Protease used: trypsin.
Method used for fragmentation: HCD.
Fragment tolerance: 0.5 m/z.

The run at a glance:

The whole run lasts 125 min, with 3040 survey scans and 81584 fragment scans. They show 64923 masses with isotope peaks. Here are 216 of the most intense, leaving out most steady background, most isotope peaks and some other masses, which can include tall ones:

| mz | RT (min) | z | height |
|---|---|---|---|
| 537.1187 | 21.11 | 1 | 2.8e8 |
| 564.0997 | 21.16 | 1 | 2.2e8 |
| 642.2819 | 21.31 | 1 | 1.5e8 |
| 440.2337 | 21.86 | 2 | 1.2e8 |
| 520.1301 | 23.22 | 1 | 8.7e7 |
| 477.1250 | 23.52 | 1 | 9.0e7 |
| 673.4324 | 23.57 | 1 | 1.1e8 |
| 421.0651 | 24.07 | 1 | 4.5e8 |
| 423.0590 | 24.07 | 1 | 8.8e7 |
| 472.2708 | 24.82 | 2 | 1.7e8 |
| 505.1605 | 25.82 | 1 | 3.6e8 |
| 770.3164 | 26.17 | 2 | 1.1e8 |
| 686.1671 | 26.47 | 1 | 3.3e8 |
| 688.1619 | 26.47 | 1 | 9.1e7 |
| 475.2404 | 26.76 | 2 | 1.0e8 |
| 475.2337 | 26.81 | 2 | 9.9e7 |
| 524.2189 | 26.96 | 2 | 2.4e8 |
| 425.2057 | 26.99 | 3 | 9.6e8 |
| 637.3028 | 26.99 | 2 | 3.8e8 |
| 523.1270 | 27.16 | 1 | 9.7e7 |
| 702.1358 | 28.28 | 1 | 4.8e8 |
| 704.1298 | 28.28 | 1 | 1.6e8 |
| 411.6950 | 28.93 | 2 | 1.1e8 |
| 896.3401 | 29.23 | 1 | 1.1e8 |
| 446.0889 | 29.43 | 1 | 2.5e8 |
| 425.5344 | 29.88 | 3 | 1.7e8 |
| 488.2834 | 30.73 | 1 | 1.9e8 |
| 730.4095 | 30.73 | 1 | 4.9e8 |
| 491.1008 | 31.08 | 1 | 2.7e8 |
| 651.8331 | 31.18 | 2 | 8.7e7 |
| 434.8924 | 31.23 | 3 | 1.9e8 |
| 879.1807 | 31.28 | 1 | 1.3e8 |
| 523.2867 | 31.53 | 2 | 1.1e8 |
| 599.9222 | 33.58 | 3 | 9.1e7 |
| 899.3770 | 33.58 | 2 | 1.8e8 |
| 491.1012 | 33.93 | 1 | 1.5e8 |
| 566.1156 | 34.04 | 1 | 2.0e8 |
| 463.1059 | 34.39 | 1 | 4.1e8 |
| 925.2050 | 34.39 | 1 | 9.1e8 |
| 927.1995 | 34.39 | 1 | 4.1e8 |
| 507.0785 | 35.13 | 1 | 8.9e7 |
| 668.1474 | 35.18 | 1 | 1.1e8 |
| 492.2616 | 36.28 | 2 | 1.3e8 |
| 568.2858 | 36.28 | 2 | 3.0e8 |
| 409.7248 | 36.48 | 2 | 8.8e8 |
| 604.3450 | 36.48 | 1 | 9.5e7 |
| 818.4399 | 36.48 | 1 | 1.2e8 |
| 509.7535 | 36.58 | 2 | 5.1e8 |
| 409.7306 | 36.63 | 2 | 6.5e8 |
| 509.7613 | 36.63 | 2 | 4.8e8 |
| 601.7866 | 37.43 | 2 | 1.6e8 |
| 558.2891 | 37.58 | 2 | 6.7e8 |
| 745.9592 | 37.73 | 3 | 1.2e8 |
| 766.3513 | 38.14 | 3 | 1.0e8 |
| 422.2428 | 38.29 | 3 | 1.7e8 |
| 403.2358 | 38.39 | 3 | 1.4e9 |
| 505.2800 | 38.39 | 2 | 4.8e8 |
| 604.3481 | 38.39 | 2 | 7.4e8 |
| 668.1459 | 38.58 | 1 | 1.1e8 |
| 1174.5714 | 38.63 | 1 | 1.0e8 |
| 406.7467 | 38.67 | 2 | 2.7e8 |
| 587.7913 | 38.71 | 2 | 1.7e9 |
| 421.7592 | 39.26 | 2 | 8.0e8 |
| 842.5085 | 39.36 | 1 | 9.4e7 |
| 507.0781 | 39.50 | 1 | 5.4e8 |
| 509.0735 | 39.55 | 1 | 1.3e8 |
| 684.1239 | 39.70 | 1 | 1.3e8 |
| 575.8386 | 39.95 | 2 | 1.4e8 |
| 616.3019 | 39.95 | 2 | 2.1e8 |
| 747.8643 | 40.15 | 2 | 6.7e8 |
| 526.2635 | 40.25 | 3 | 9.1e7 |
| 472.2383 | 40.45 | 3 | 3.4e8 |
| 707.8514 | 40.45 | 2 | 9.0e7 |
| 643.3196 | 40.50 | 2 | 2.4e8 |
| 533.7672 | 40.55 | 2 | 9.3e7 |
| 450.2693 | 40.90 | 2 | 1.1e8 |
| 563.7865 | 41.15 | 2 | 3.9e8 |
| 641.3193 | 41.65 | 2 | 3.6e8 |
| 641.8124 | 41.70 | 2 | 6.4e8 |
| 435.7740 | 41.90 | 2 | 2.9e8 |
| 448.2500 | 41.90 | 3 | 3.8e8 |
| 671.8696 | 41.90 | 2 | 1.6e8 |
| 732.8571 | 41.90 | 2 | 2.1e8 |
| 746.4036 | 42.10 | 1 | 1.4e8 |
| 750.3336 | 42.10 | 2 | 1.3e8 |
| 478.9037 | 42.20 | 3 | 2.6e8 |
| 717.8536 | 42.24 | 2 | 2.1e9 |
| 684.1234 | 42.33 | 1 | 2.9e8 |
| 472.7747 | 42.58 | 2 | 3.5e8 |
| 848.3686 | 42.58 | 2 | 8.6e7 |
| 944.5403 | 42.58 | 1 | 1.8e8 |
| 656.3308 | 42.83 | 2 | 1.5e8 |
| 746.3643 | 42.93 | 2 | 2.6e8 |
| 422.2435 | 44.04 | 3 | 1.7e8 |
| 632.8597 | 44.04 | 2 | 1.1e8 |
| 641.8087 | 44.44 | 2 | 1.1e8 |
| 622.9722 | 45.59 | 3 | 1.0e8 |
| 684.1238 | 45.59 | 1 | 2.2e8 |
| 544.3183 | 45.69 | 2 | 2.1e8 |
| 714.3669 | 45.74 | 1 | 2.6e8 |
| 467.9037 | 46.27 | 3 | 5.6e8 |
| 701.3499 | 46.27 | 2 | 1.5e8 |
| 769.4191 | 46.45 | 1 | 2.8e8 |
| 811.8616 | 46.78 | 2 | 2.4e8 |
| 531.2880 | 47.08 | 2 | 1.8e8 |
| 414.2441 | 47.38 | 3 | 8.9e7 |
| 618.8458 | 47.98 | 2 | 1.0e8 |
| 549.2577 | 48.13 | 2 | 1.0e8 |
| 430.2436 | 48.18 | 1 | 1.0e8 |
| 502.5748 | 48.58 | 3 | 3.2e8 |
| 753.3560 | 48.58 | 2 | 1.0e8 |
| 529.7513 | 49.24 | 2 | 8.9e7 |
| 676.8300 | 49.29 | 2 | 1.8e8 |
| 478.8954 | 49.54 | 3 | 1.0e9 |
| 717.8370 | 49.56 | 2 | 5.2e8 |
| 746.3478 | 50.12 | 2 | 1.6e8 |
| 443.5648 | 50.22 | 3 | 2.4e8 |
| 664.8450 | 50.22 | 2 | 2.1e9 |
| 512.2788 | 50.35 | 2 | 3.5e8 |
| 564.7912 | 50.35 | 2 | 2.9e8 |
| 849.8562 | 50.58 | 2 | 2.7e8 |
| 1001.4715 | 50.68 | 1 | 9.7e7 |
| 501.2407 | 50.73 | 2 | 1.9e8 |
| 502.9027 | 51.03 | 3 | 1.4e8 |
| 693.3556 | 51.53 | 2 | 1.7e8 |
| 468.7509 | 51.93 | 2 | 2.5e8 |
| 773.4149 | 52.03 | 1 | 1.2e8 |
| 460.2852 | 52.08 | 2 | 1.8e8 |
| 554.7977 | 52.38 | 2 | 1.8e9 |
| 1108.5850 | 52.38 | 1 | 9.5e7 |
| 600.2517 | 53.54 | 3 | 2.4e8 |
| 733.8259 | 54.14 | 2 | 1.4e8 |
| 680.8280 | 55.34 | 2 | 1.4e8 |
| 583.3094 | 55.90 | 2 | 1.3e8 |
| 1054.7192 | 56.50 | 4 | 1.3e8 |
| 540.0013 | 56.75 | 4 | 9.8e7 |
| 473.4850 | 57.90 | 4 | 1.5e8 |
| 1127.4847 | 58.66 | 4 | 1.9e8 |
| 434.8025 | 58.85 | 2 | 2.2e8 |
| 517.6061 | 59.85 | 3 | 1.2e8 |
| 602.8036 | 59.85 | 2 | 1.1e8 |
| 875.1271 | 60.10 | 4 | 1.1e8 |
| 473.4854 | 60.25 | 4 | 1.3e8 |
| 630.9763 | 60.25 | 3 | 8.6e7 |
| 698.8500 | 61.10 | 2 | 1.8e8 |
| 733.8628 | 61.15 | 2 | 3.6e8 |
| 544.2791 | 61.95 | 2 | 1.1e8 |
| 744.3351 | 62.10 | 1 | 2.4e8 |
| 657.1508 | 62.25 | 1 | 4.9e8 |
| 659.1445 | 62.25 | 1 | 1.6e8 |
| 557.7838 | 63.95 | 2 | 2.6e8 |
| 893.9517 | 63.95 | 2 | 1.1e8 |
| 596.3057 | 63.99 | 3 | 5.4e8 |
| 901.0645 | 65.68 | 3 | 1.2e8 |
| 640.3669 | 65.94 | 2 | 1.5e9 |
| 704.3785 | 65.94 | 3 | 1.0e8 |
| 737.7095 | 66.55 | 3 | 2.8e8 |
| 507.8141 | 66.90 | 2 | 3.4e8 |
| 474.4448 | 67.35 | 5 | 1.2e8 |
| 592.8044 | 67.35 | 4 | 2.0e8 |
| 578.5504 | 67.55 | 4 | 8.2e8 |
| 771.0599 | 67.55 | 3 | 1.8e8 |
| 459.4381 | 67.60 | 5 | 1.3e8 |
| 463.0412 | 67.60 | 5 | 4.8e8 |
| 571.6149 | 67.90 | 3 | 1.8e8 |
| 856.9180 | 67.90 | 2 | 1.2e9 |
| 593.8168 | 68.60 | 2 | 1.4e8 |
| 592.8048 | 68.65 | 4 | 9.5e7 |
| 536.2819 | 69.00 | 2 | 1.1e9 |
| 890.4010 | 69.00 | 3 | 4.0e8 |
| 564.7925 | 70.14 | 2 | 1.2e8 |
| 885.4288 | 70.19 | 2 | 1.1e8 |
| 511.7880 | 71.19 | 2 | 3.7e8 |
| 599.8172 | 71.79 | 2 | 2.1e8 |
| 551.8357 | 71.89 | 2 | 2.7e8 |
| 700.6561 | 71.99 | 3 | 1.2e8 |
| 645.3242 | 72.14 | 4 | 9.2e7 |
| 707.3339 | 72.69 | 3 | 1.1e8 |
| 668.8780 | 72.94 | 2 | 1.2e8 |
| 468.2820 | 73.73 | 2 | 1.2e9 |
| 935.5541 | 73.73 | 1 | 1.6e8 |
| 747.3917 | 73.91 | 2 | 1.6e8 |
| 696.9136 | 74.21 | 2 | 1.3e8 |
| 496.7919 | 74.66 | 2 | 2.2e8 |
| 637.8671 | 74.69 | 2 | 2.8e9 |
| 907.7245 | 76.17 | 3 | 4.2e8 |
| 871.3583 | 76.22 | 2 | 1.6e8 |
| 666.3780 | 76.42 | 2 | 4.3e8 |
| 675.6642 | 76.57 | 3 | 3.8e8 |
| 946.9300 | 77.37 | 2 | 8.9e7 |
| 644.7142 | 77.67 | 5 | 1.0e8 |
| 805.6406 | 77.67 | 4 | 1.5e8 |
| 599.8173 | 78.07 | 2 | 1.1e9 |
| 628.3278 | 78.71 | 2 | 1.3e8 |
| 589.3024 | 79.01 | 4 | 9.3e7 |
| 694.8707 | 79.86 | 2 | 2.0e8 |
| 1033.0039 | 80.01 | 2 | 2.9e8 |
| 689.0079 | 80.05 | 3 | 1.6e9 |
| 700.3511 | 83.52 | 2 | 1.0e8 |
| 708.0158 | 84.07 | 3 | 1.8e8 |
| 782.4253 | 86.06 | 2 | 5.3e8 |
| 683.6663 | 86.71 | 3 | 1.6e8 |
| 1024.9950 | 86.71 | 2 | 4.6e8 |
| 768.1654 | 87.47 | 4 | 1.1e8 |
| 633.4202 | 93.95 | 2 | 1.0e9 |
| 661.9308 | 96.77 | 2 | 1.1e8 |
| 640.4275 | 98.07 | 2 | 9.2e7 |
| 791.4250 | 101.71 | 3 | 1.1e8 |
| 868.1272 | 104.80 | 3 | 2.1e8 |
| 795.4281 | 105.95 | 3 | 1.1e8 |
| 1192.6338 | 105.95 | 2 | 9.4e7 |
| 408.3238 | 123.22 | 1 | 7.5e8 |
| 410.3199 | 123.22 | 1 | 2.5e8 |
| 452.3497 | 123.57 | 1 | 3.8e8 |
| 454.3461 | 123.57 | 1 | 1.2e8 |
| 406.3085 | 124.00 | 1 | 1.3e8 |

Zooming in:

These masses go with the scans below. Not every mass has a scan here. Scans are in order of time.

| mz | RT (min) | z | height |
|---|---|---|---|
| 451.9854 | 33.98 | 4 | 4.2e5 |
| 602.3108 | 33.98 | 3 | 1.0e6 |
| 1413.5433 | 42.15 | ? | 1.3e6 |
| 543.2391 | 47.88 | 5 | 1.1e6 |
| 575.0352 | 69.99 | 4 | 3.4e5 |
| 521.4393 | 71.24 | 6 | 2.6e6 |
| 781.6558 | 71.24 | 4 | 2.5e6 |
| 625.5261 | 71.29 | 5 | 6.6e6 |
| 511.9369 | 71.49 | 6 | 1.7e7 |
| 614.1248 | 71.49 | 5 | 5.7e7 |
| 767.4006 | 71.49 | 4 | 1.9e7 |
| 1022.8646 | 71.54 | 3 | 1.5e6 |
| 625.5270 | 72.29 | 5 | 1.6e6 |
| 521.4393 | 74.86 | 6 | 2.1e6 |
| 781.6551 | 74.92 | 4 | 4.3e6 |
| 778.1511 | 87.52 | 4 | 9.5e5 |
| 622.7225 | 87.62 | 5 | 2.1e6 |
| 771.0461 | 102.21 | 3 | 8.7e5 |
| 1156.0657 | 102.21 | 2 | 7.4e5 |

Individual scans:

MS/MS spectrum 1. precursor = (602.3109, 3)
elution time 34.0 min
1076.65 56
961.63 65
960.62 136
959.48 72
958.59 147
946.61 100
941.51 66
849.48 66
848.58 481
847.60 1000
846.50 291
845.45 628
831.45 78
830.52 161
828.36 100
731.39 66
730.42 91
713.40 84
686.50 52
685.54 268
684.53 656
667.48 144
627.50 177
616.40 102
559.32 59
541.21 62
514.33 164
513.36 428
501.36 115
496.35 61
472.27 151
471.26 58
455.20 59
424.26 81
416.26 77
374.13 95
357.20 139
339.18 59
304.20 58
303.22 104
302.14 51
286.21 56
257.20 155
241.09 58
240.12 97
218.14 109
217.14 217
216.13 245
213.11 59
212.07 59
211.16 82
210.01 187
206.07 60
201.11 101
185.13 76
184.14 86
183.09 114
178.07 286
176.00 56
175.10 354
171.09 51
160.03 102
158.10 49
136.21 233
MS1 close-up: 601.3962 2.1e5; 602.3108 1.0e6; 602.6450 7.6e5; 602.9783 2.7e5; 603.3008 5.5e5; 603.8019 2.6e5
Top hit: KEVDSGNDIYGNPIKR, firm
Explained peaks:
  136.21 imm. Y
  158.10 y1-NH3+
  175.10 y1+
  240.12 b2-H2O+
  257.20 y4++
  286.21 y2-NH3+
  303.22 y2+
  339.18 b3-H2O+
  357.20 b3+
  424.26 y7++
  455.20 b4-NH3+
  472.27 b4+
  496.35 y4-NH3+
  513.36 y4+
  514.33 y4+ 13C
  559.32 b5+
  616.40 b6+
  627.50 y5+
  667.48 y12++ or y6-NH3+
  684.53 y6+
  685.54 y6+ 13C
  713.40 b7-NH3+
  730.42 b7+
  828.36 b8-NH3+
  845.45 b8+
  846.50 b8+ 13C
  847.60 y7+
  848.58 y7+ 13C
  941.51 b9-NH3+
  958.59 b9+
  959.48 b9+ 13C
  960.62 y8+
  961.63 y8+ 13C

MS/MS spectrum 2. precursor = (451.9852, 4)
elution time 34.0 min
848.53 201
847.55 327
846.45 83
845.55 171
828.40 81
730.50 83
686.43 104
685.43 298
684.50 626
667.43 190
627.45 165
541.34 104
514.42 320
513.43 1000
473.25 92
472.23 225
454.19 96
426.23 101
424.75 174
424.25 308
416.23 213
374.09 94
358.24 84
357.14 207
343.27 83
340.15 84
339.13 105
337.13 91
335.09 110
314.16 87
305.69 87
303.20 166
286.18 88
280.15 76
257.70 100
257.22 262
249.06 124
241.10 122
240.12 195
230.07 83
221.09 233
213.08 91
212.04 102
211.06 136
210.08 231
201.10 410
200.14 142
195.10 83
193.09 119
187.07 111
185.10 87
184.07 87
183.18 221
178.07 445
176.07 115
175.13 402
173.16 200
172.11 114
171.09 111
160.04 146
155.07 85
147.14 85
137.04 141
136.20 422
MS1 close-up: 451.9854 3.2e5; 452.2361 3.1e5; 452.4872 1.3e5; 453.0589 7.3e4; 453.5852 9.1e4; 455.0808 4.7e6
The same neutral mass as scan 1, in a different charge state and at about the same time. Shared peaks include scan 1's y1+, y2+, y4+, y4++, y5+, y6+, y7+ and y7++.
Top hit: KEVDSGNDIYGNPIKR, firm
Explained peaks:
  136.20 imm. Y
  175.13 y1+
  257.22 y4++
  280.15 b5++
  286.18 y2-NH3+
  303.20 y2+
  416.23 y3+
  424.25 y7++
  472.23 b4+
  473.25 b4+ 13C
  513.43 y4+
  514.42 y4+ 13C
  541.34 b5-H2O+
  627.45 y5+
  667.43 y12++ or y6-NH3+
  684.50 y6+
  685.43 y6+ 13C
  847.55 y7+
  848.53 y7+ 13C

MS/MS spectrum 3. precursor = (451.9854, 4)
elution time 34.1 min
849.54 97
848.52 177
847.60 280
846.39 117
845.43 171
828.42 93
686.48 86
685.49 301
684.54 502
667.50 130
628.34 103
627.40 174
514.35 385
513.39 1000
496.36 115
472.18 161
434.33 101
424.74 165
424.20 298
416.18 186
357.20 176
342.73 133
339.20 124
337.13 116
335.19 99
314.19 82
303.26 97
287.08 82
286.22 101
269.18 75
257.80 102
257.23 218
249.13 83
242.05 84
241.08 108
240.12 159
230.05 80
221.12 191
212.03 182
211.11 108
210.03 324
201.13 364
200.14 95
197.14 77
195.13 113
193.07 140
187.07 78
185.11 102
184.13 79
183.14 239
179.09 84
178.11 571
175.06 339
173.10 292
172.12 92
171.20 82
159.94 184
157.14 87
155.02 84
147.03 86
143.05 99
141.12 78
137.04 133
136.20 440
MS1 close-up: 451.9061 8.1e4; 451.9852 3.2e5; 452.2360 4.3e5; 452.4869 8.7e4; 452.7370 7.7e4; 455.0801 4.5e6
The same precursor as scan 2 and at about the same time. Shared peaks include scan 2's b4+, y1+, y2+, y3+, y4+, y5+, y6+ and y7+.
Top hit: KEVDSGNDIYGNPIKR, firm
Explained peaks:
  136.20 imm. Y
  157.14 y1-H2O+
  175.06 y1+
  240.12 b2-H2O+
  286.22 y2-NH3+
  303.26 y2+
  339.20 b3-H2O+
  357.20 b3+
  416.18 y3+
  472.18 b4+
  496.36 y4-NH3+
  513.39 y4+
  514.35 y4+ 13C
  627.40 y5+
  667.50 y12++
  684.54 y6+
  845.43 b8+
  846.39 b8+ 13C
  847.60 y7+
  848.52 y7+ 13C

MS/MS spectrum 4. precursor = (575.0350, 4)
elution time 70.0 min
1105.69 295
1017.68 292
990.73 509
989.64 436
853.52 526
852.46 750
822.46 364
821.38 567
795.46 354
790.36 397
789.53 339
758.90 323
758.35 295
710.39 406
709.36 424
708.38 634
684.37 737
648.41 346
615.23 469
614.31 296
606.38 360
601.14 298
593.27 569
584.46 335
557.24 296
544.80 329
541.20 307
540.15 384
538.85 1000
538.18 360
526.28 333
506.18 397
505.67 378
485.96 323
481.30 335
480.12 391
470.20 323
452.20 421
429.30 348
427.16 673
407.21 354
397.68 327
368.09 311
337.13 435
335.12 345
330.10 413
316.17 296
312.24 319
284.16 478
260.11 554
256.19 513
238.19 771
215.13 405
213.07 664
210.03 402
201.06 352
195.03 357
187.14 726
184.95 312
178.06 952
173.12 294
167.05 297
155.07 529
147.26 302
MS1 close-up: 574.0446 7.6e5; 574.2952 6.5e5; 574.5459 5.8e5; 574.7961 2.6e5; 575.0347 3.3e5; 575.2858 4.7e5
Top hit: GPTVDVDVPDVDVHGPDWHLK, firm
Explained peaks:
  147.26 y1+
  155.07 b2+
  238.19 b3-H2O+
  256.19 b3+
  260.11 y2+
  470.20 b5+
  538.85 y14+++ or b11-H2O++
  684.37 b7+
  758.35 y13++
  795.46 y6+
  852.46 y7+
  853.52 y7+ 13C
  989.64 y8+

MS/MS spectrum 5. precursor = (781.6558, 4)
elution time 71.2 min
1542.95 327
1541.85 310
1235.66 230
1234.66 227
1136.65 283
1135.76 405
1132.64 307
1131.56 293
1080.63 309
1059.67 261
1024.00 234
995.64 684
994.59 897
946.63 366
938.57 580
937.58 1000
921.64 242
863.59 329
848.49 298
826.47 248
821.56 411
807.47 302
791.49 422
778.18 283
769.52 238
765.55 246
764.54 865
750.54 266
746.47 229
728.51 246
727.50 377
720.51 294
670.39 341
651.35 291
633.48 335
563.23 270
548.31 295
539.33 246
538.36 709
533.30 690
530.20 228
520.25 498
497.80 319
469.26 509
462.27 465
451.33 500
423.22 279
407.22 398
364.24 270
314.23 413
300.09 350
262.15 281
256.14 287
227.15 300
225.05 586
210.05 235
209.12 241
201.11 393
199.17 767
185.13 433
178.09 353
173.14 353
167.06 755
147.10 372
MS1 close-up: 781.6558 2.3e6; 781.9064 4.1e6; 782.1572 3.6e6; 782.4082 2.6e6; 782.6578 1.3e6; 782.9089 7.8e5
Top hit: LLSHSLLVTLAC[Carbamidomethyl]HHPSDFTPAVH[Carbamidomethyl]ASLDK, good
Explained peaks:
  147.10 y1+
  199.17 a2+
  227.15 b2+
  262.15 y2+
  314.23 b3+
  364.24 y6++
  451.33 b4+
  462.27 y4+
  497.80 y9++
  533.30 y5+
  538.36 b5+
  539.33 b5+ 13C
  548.31 y10++
  651.35 b6+
  727.50 y6+
  746.47 b7-H2O+
  764.54 b7+
  765.55 b7+ 13C
  826.47 y7+
  863.59 b8+
  937.58 y25+++
  946.63 b9-H2O+
  994.59 y9+
  995.64 y9+ 13C
  1024.00 y18++
  1059.67 b10-H2O+
  1080.63 y19++
  1541.85 y14+
  1542.95 y14+ 13C

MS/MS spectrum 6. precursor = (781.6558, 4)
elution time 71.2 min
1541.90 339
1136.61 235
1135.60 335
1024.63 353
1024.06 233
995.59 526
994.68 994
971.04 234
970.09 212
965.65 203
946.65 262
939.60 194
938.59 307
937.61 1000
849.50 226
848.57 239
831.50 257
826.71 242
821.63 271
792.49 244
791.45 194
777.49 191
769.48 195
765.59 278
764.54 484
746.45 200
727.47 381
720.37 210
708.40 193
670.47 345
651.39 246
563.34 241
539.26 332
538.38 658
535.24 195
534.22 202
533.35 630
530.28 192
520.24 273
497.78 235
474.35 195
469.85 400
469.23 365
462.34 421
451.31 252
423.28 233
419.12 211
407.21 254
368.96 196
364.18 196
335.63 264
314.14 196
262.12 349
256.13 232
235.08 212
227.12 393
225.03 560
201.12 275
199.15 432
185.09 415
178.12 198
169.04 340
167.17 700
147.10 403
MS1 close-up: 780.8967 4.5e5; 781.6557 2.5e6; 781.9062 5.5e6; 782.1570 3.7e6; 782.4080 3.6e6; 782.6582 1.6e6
Top hit: LLSHSLLVTLAC[Carbamidomethyl]H[Carbamidomethyl]HPSDFTPAVHASLDK, speculative; or LLSHSLLVTLAC[Carbamidomethyl]HH[Carbamidomethyl]PSDFTPAVHASLDK, speculative; or LLSHSLLVTLAC[Carbamidomethyl]HHPSDFTPAVH[Carbamidomethyl]ASLDK, speculative; or LLSHSLLVTLAC[Carbamidomethyl]HHPSD[Carbamidomethyl]FTPAVHASLDK, speculative
Same sequence; the site is what is uncertain.
Explained peaks under the best match:
  147.10 y1+
  199.15 a2+
  227.12 b2+
  262.12 y2+
  314.14 b3+
  451.31 b4+
  462.34 y4+
  469.23 y9++
  533.35 y5+
  534.22 y5+ 13C
  538.38 b5+
  651.39 b6+
  670.47 y6+
  746.45 b7-H2O+
  764.54 b7+
  765.59 b7+ 13C
  769.48 y7+
  777.49 precursor-H2O++++
  937.61 y9+
  938.59 y9+ 13C
  946.65 b9-H2O+
  970.09 b17++
  1024.06 y18++

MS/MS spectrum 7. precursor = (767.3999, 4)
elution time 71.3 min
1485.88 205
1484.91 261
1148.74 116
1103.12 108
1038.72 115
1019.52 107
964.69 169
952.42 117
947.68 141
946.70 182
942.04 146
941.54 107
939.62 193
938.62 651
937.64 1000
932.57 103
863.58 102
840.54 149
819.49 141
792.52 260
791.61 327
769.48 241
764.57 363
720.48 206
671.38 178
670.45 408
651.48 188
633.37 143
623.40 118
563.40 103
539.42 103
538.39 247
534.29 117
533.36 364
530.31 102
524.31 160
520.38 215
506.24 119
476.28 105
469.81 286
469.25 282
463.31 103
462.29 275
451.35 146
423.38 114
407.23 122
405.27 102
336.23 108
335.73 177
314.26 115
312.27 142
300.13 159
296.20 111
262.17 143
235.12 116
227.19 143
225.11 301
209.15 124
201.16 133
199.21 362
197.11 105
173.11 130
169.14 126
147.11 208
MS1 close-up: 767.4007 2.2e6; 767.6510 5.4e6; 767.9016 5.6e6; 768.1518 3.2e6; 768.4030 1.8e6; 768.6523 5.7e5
Compared with scan 5, this peptide measures about 57.02 Da lighter. Recurring here: that scan's b5+, b6+, b7+, b8+, y1+, y2+, y4+ and y5+. Shifted by that mass, divided by the ion's charge: that scan's y6+ to 670.45, y6++ to 335.73, y7+ to 769.48, y9+ to 937.64, y14+ to 1484.91.
Top hit: LLSHSLLVTLAC[Carbamidomethyl]HHPSDFTPAVHASLDK, firm
Explained peaks:
  147.11 y1+
  199.21 a2+
  209.15 b2-H2O+
  227.19 b2+
  262.17 y2+
  296.20 b3-H2O+
  314.26 b3+
  335.73 y6++
  423.38 a4+ or b8-H2O++
  451.35 b4+
  462.29 y4+
  463.31 y4+ 13C
  520.38 b5-H2O+
  533.36 y5+
  534.29 y5+ 13C
  538.39 b5+
  633.37 b6-H2O+
  651.48 b6+
  670.45 y6+
  671.38 y6+ 13C
  764.57 b7+
  769.48 y7+
  840.54 y8+
  863.58 b8+
  932.57 b17-H2O++
  937.64 y9+
  938.62 y9+ 13C
  941.54 b17++
  946.70 b9-H2O+
  947.68 b9-H2O+ 13C
  964.69 b9+
  1038.72 y10+
  1148.74 b11+
  1484.91 y14+
  1485.88 y14+ 13C

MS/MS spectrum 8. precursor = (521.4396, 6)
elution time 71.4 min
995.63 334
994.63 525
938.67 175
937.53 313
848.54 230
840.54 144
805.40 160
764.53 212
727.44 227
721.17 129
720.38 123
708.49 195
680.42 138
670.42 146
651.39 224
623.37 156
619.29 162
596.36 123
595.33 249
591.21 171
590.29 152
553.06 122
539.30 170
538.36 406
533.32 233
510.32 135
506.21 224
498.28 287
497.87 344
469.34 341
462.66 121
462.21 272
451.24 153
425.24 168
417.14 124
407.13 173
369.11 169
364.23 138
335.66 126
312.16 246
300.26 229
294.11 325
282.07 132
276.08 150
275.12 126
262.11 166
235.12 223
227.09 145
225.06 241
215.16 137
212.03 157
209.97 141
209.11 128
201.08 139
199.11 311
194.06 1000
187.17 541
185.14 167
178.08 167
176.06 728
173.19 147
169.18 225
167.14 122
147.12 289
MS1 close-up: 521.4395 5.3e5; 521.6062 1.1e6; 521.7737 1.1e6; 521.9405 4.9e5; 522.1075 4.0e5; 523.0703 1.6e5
Top hit: LLSHSLLVTLAC[Carbamidomethyl]HHPSDFTPAVH[Carbamidomethyl]ASLDK, speculative; or LLSHSLLVTLAC[Carbamidomethyl]HH[Carbamidomethyl]PSDFTPAVHASLDK, speculative; or LLSHSLLVTLAC[Carbamidomethyl]H[Carbamidomethyl]HPSDFTPAVHASLDK, speculative
Same sequence; the site is what is uncertain.
Explained peaks under the best match:
  147.12 y1+
  199.11 a2+
  262.11 y2+
  364.23 y6++
  451.24 b4+
  462.21 y4+
  497.87 y9++
  510.32 a5+
  533.32 y5+
  538.36 b5+
  539.30 b5+ 13C
  623.37 a6+
  651.39 b6+
  727.44 y6+
  764.53 b7+
  937.53 y25+++
  994.63 y9+
  995.63 y9+ 13C

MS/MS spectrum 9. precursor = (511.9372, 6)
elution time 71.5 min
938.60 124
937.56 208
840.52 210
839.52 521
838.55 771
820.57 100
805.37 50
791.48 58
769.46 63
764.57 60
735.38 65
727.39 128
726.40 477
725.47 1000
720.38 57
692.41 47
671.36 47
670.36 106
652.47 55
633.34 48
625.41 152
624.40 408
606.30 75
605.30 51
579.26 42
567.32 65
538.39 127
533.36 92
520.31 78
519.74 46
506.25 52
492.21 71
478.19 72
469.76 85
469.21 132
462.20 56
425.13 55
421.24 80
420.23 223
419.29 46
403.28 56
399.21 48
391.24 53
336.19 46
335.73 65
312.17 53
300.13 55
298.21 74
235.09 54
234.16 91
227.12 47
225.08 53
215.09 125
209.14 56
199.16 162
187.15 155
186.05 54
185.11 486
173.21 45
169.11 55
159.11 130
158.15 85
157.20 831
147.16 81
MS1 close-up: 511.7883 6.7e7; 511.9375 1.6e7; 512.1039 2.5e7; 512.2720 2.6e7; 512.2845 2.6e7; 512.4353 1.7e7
The same neutral mass as scan 7, at another charge and at about the same time. The peaks in common include scan 7's b5+, b7+, y1+, y5+, y6+, y6++, y7+ and y9+.
Top hit: LLSHSLLVTLAC[Carbamidomethyl]HHPSDFTPAVHASLDK, good
Explained peaks:
  147.16 y1+
  199.16 a2+
  335.73 y6++
  469.21 y9++
  533.36 y5+
  538.39 b5+
  652.47 y6-H2O+
  670.36 y6+
  671.36 y6+ 13C
  764.57 b7+
  769.46 y7+
  937.56 y9+
  938.60 y9+ 13C

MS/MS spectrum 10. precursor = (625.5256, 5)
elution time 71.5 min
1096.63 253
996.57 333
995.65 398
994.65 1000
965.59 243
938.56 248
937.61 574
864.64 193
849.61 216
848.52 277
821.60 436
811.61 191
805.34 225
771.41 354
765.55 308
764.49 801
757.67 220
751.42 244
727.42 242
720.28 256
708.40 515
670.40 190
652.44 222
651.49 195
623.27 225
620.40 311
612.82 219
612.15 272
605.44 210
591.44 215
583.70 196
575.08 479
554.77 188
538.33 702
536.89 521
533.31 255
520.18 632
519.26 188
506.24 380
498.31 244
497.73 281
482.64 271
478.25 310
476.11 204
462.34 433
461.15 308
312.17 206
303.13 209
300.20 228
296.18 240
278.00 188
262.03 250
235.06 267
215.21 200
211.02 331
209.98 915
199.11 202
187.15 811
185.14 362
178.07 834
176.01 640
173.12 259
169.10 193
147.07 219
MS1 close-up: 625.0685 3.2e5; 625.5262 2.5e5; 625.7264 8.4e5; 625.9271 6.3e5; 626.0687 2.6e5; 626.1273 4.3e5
The same neutral mass as scan 5, in a different charge state and at about the same time. Recurring here: scan 5's b7+, y1+, y2+, y4+, y5+, y6+, y9+ and y25+++.
Top hit: LLSHSLLVTLAC[Carbamidomethyl]HHPSDFTPAVH[Carbamidomethyl]ASLDK, tentative
Explained peaks:
  147.07 y1+
  199.11 a2+
  262.03 y2+
  296.18 b3-H2O+
  462.34 y4+
  533.31 y5+
  538.33 b5+
  575.08 b11++
  651.49 b6+
  727.42 y6+
  764.49 b7+
  765.55 b7+ 13C
  771.41 y14++
  864.64 b23+++
  937.61 y25+++
  994.65 y9+
  995.65 y9+ 13C

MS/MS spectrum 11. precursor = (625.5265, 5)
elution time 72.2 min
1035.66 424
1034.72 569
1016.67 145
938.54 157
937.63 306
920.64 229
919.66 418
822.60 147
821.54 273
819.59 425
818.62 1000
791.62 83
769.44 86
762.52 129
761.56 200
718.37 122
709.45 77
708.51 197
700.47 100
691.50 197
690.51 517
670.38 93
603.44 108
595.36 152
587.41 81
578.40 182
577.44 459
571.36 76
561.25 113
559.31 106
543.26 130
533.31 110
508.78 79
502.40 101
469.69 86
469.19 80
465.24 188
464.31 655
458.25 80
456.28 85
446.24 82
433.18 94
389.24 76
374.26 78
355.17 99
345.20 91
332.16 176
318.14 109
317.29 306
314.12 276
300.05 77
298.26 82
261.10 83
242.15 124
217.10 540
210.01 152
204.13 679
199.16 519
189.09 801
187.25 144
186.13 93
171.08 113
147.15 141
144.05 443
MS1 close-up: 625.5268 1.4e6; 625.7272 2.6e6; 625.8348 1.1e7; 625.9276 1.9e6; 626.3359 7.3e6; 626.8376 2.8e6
Top hit: [Carbamidomethyl]-LLSHSLLVTLAC[Carbamidomethyl]HHPSDFTPAVHASLDK, tentative; or LLSH[Carbamidomethyl]SLLVTLAC[Carbamidomethyl]HHPSDFTPAVHASLDK, speculative
Same sequence; the site is what is uncertain.
Explained peaks under the best match:
  147.15 y1+
  171.08 b1+
  298.26 b5++
  533.31 y5+
  577.44 b5-H2O+
  578.40 b5-H2O+ 13C
  595.36 b5+
  603.44 b11++
  670.38 y6+
  690.51 b6-H2O+
  691.50 b6-H2O+ 13C
  708.51 b6+
  709.45 b6+ 13C
  769.44 y7+
  821.54 b7+
  822.60 b7+ 13C
  937.63 y9+
  938.54 y9+ 13C
  1034.72 b18-H2O++

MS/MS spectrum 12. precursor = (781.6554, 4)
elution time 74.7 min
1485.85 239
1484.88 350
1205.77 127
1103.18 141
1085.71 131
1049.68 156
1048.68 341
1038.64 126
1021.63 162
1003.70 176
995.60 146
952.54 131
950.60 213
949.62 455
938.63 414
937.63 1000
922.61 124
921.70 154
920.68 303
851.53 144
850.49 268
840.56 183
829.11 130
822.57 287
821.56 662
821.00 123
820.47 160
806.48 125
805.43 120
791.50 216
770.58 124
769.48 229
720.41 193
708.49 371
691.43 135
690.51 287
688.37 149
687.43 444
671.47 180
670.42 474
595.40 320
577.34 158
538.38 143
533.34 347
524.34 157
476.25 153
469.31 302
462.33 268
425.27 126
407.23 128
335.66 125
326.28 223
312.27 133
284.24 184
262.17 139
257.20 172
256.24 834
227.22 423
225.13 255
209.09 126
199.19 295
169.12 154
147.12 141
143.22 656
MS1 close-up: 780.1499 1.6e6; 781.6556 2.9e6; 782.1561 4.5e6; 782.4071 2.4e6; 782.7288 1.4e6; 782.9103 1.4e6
Top hit: LLSH[Carbamidomethyl]SLLVTLAC[Carbamidomethyl]HHPSDFTPAVHASLDK, tentative; or [Carbamidomethyl]-LLSHSLLVTLAC[Carbamidomethyl]HHPSDFTPAVHASLDK, speculative
Same sequence; the site is what is uncertain.
Explained peaks under the best match:
  147.12 y1+
  199.19 a2+
  227.22 b2+
  262.17 y2+
  462.33 y4+
  469.31 y9++
  533.34 y5+
  577.34 b5-H2O+
  595.40 b5+
  670.42 y6+
  671.47 y6+ 13C
  690.51 b6-H2O+
  691.43 b6-H2O+ 13C
  708.49 b6+
  769.48 y7+
  770.58 y7+ 13C
  806.48 y22+++
  820.47 b14++
  821.56 b7+
  822.57 b7+ 13C
  840.56 y8+
  920.68 b8+
  921.70 b8+ 13C
  937.63 y9+
  938.63 y9+ 13C
  995.60 y18++
  1003.70 b9-H2O+
  1021.63 b9+
  1038.64 y10+
  1205.77 b11+
  1484.88 y14+ or b13-H2O+

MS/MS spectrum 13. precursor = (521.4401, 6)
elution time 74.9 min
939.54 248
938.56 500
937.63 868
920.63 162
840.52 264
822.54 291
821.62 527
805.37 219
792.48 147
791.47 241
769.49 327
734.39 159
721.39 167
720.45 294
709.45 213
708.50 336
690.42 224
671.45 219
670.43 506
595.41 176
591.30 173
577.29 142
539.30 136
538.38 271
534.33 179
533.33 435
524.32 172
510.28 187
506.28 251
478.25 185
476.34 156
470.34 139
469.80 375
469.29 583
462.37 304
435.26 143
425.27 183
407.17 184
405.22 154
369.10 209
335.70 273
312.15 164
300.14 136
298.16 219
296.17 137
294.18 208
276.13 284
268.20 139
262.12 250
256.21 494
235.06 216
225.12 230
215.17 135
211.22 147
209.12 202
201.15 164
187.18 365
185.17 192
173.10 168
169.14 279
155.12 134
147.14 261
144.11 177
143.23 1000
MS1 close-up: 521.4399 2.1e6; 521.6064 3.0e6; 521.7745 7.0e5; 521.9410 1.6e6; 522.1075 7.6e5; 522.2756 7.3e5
Top hit: [Carbamidomethyl]-LLSHSLLVTLAC[Carbamidomethyl]HHPSDFTPAVHASLDK, speculative
Explained peaks:
  143.23 a1+
  147.14 y1+
  256.21 a2+
  262.12 y2+
  335.70 y6++
  462.37 y4+
  469.29 y9++
  533.33 y5+
  534.33 y5+ 13C
  595.41 b5+
  670.43 y6+
  671.45 y6+ 13C
  690.42 b6-H2O+
  708.50 b6+
  769.49 y7+
  821.62 b7+
  840.52 y8+
  920.63 b8+
  937.63 y9+
  938.56 y9+ 13C

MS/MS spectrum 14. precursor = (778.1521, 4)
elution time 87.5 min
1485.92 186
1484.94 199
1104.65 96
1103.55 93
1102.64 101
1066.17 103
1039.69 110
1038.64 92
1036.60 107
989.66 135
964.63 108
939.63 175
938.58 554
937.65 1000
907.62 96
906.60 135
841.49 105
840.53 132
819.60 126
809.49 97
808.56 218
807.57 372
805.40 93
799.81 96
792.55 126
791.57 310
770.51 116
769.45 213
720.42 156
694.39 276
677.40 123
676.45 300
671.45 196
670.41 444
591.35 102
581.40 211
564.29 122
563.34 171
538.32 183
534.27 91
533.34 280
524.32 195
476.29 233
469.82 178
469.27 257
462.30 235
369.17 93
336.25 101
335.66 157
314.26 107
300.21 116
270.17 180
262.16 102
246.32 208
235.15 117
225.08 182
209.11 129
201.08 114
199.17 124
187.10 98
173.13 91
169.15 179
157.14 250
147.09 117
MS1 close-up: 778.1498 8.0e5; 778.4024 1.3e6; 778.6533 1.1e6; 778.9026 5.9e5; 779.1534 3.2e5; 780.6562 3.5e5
Relative to scan 5, this peptide measures about 14.01 Da lighter. Recurring here: that scan's y1+, y2+, y4+ and y5+.
Top hit: [Carbamyl]-LLSHSLLVTLAC[Carbamidomethyl]HHPSDFTPAVHASLDK, good
Explained peaks:
  147.09 y1+
  157.14 b1+
  262.16 y2+
  270.17 b2+
  462.30 y4+
  469.27 y9++
  476.29 b4-H2O+
  533.34 y5+
  534.27 y5+ 13C
  563.34 b5-H2O+
  581.40 b5+
  670.41 y6+
  671.45 y6+ 13C
  676.45 b6-H2O+ or b12++
  694.39 b6+
  769.45 y7+
  770.51 y7+ 13C
  807.57 b7+
  808.56 b7+ 13C
  840.53 y8+
  906.60 b8+
  907.62 b8+ 13C
  937.65 y9+
  938.58 y9+ 13C
  989.66 b9-H2O+
  1036.60 b18++
  1038.64 y10+
  1102.64 y20++ or b10-H2O+

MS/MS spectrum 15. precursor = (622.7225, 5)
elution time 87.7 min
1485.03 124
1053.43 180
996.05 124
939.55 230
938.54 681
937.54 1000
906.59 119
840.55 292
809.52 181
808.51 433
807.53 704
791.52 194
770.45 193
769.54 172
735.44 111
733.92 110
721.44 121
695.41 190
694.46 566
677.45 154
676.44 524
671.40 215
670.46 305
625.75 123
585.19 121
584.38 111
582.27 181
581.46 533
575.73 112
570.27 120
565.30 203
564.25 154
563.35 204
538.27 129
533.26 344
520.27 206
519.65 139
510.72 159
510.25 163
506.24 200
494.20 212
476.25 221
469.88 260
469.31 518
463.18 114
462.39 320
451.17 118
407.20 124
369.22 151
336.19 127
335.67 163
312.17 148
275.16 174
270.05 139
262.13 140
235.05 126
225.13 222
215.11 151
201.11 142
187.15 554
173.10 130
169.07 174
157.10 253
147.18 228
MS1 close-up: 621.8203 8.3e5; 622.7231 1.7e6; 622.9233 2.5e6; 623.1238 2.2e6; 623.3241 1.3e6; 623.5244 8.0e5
Same neutral mass as scan 14, at another charge and at about the same time. Shared peaks include that scan's y2+, y4+, y5+, y6+, y7+, y8+, y9+ and y9++.
Top hit: [Carbamyl]-LLSHSLLVTLAC[Carbamidomethyl]HHPSDFTPAVHASLDK, good
Explained peaks:
  147.18 y1+
  157.10 b1+
  262.13 y2+
  462.39 y4+
  469.31 y9++
  476.25 b4-H2O+
  494.20 b4+
  533.26 y5+
  563.35 b5-H2O+
  581.46 b5+
  582.27 b5+ 13C
  670.46 y6+
  676.44 b12++ or b6-H2O+
  694.46 b6+
  695.41 b6+ 13C
  733.92 y14-H2O++
  735.44 y20+++
  769.54 y7+
  807.53 b7+
  808.51 b7+ 13C
  840.55 y8+
  906.59 b8+
  937.54 y9+
  938.54 y9+ 13C

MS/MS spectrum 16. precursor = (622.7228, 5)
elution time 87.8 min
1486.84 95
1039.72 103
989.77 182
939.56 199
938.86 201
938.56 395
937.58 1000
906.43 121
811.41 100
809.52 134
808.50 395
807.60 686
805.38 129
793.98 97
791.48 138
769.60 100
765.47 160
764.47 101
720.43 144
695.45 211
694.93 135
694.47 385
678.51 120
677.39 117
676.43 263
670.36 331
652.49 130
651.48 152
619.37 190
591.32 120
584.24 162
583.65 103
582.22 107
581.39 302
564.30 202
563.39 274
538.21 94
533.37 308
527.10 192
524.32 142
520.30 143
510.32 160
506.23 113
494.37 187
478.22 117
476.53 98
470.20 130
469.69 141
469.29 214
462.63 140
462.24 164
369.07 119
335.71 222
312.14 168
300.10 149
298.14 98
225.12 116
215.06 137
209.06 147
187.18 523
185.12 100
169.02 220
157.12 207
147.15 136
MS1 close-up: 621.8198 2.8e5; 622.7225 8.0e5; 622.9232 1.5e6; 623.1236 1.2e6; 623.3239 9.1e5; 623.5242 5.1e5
Same precursor as scan 15 and at about the same time. Recurring here: scan 15's b7+, y1+, y4+, y5+, y6+, y7+, y9+ and y9++.
Top hit: [Carbamyl]-LLSHSLLVTLAC[Carbamidomethyl]HHPSDFTPAVHASLDK, good
Explained peaks:
  147.15 y1+
  157.12 b1+
  335.71 y6++
  462.24 y4+
  469.29 y9++
  494.37 b4+
  533.37 y5+
  563.39 b5-H2O+
  581.39 b5+
  582.22 b5+ 13C
  619.37 precursor-H2O^5
  670.36 y6+
  676.43 b6-H2O+ or b12++
  694.47 b6+
  769.60 y7+
  807.60 b7+
  808.50 b7+ 13C
  811.41 y15++
  937.58 y9+
  938.56 y9+ 13C

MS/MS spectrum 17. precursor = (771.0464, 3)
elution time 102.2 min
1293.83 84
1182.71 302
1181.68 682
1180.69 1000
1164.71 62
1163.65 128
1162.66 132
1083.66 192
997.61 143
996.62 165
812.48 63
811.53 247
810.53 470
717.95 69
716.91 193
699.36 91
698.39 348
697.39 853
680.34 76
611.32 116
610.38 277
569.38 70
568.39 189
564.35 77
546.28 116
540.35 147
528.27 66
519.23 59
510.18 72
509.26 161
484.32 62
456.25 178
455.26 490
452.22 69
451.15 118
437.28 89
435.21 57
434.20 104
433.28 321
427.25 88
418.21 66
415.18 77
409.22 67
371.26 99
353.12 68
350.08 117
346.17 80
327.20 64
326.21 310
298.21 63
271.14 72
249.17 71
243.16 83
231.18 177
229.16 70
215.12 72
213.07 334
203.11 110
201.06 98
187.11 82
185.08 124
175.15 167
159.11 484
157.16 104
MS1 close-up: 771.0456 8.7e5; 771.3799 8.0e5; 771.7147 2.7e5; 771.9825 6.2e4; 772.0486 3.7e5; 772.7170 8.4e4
Top hit: SDFTLPDLELPSWLSTGNYR, firm
Explained peaks:
  157.16 y1-H2O+
  159.11 imm. W
  175.15 y1+ or a2+
  185.08 b2-H2O+
  203.11 b2+
  350.08 b3+
  433.28 b4-H2O+
  434.20 b4-H2O+ 13C
  451.15 b4+
  509.26 y4+
  510.18 y4+ 13C
  546.28 b5-H2O+
  564.35 b5+
  610.38 y5+
  611.32 y5+ 13C
  680.34 y6-NH3+
  697.39 y6+
  698.39 y6+ 13C
  810.53 y7+
  811.53 y7+ 13C
  996.62 y8+
  1083.66 y9+
  1162.66 y10-H2O+
  1180.69 y10+
  1181.68 y10+ 13C
  1293.83 y11+

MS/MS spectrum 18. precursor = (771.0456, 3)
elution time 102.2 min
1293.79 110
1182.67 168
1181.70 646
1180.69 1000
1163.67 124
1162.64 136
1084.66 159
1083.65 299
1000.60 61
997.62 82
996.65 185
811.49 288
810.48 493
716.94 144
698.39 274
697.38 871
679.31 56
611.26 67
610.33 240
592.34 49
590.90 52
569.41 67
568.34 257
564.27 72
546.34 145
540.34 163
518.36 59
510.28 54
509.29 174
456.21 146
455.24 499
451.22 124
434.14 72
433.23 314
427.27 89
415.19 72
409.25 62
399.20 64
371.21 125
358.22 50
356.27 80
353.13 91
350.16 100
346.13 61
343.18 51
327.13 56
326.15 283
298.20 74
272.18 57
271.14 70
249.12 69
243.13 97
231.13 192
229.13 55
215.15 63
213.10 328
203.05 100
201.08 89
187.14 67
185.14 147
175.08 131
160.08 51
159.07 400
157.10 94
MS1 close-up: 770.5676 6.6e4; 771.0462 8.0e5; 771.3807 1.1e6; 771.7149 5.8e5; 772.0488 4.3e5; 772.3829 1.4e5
The same precursor as scan 17 and at about the same time. The peaks in common include scan 17's y4+, y5+, y6+, y7+, y8+, y9+, y10+ and y11+.
Top hit: SDFTLPDLELPSWLSTGNYR, firm
Explained peaks:
  157.10 y1-H2O+
  159.07 imm. W
  175.08 y1+ or a2+
  185.14 b2-H2O+
  203.05 b2+
  350.16 b3+
  433.23 b4-H2O+
  434.14 b4-H2O+ 13C
  451.22 b4+
  509.29 y4+
  510.28 y4+ 13C
  546.34 b5-H2O+
  564.27 b5+
  590.90 y10++
  592.34 y5-H2O+
  610.33 y5+
  611.26 y5+ 13C
  679.31 y6-H2O+
  697.38 y6+
  698.39 y6+ 13C
  810.48 y7+
  811.49 y7+ 13C
  996.65 y8+
  997.62 y8+ 13C
  1000.60 b9-H2O+
  1083.65 y9+
  1084.66 y9+ 13C
  1162.64 y10-H2O+
  1163.67 y10-H2O+ 13C
  1180.69 y10+
  1181.70 y10+ 13C
  1293.79 y11+

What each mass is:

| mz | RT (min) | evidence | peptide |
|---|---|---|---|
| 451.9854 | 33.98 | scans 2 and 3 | KEVDSGNDIYGNPIKR |
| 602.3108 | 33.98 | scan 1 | KEVDSGNDIYGNPIKR |
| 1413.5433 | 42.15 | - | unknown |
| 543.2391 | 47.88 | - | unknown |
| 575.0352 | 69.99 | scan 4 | GPTVDVDVPDVDVHGPDWHLK |
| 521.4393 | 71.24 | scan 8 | LLSHSLLVTLAC[Carbamidomethyl]HHPSDFTPAVH[Carbamidomethyl]ASLDK (only a guess) |
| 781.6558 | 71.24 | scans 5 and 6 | LLSHSLLVTLAC[Carbamidomethyl]HHPSDFTPAVH[Carbamidomethyl]ASLDK |
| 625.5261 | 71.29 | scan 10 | LLSHSLLVTLAC[Carbamidomethyl]HHPSDFTPAVH[Carbamidomethyl]ASLDK (uncertain) |
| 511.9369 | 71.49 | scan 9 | LLSHSLLVTLAC[Carbamidomethyl]HHPSDFTPAVHASLDK |
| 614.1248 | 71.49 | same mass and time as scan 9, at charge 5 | LLSHSLLVTLAC[Carbamidomethyl]HHPSDFTPAVHASLDK |
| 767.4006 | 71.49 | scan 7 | LLSHSLLVTLAC[Carbamidomethyl]HHPSDFTPAVHASLDK |
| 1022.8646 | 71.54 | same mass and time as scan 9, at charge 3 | LLSHSLLVTLAC[Carbamidomethyl]HHPSDFTPAVHASLDK |
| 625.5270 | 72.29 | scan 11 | [Carbamidomethyl]-LLSHSLLVTLAC[Carbamidomethyl]HHPSDFTPAVHASLDK (only a guess) |
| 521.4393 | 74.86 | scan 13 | [Carbamidomethyl]-LLSHSLLVTLAC[Carbamidomethyl]HHPSDFTPAVHASLDK (only a guess) |
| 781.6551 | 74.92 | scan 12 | LLSH[Carbamidomethyl]SLLVTLAC[Carbamidomethyl]HHPSDFTPAVHASLDK (only a guess) |
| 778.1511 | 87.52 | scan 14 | [Carbamyl]-LLSHSLLVTLAC[Carbamidomethyl]HHPSDFTPAVHASLDK |
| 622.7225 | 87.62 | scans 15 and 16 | [Carbamyl]-LLSHSLLVTLAC[Carbamidomethyl]HHPSDFTPAVHASLDK |
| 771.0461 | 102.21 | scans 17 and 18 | SDFTLPDLELPSWLSTGNYR |
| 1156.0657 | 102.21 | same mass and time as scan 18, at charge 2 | SDFTLPDLELPSWLSTGNYR |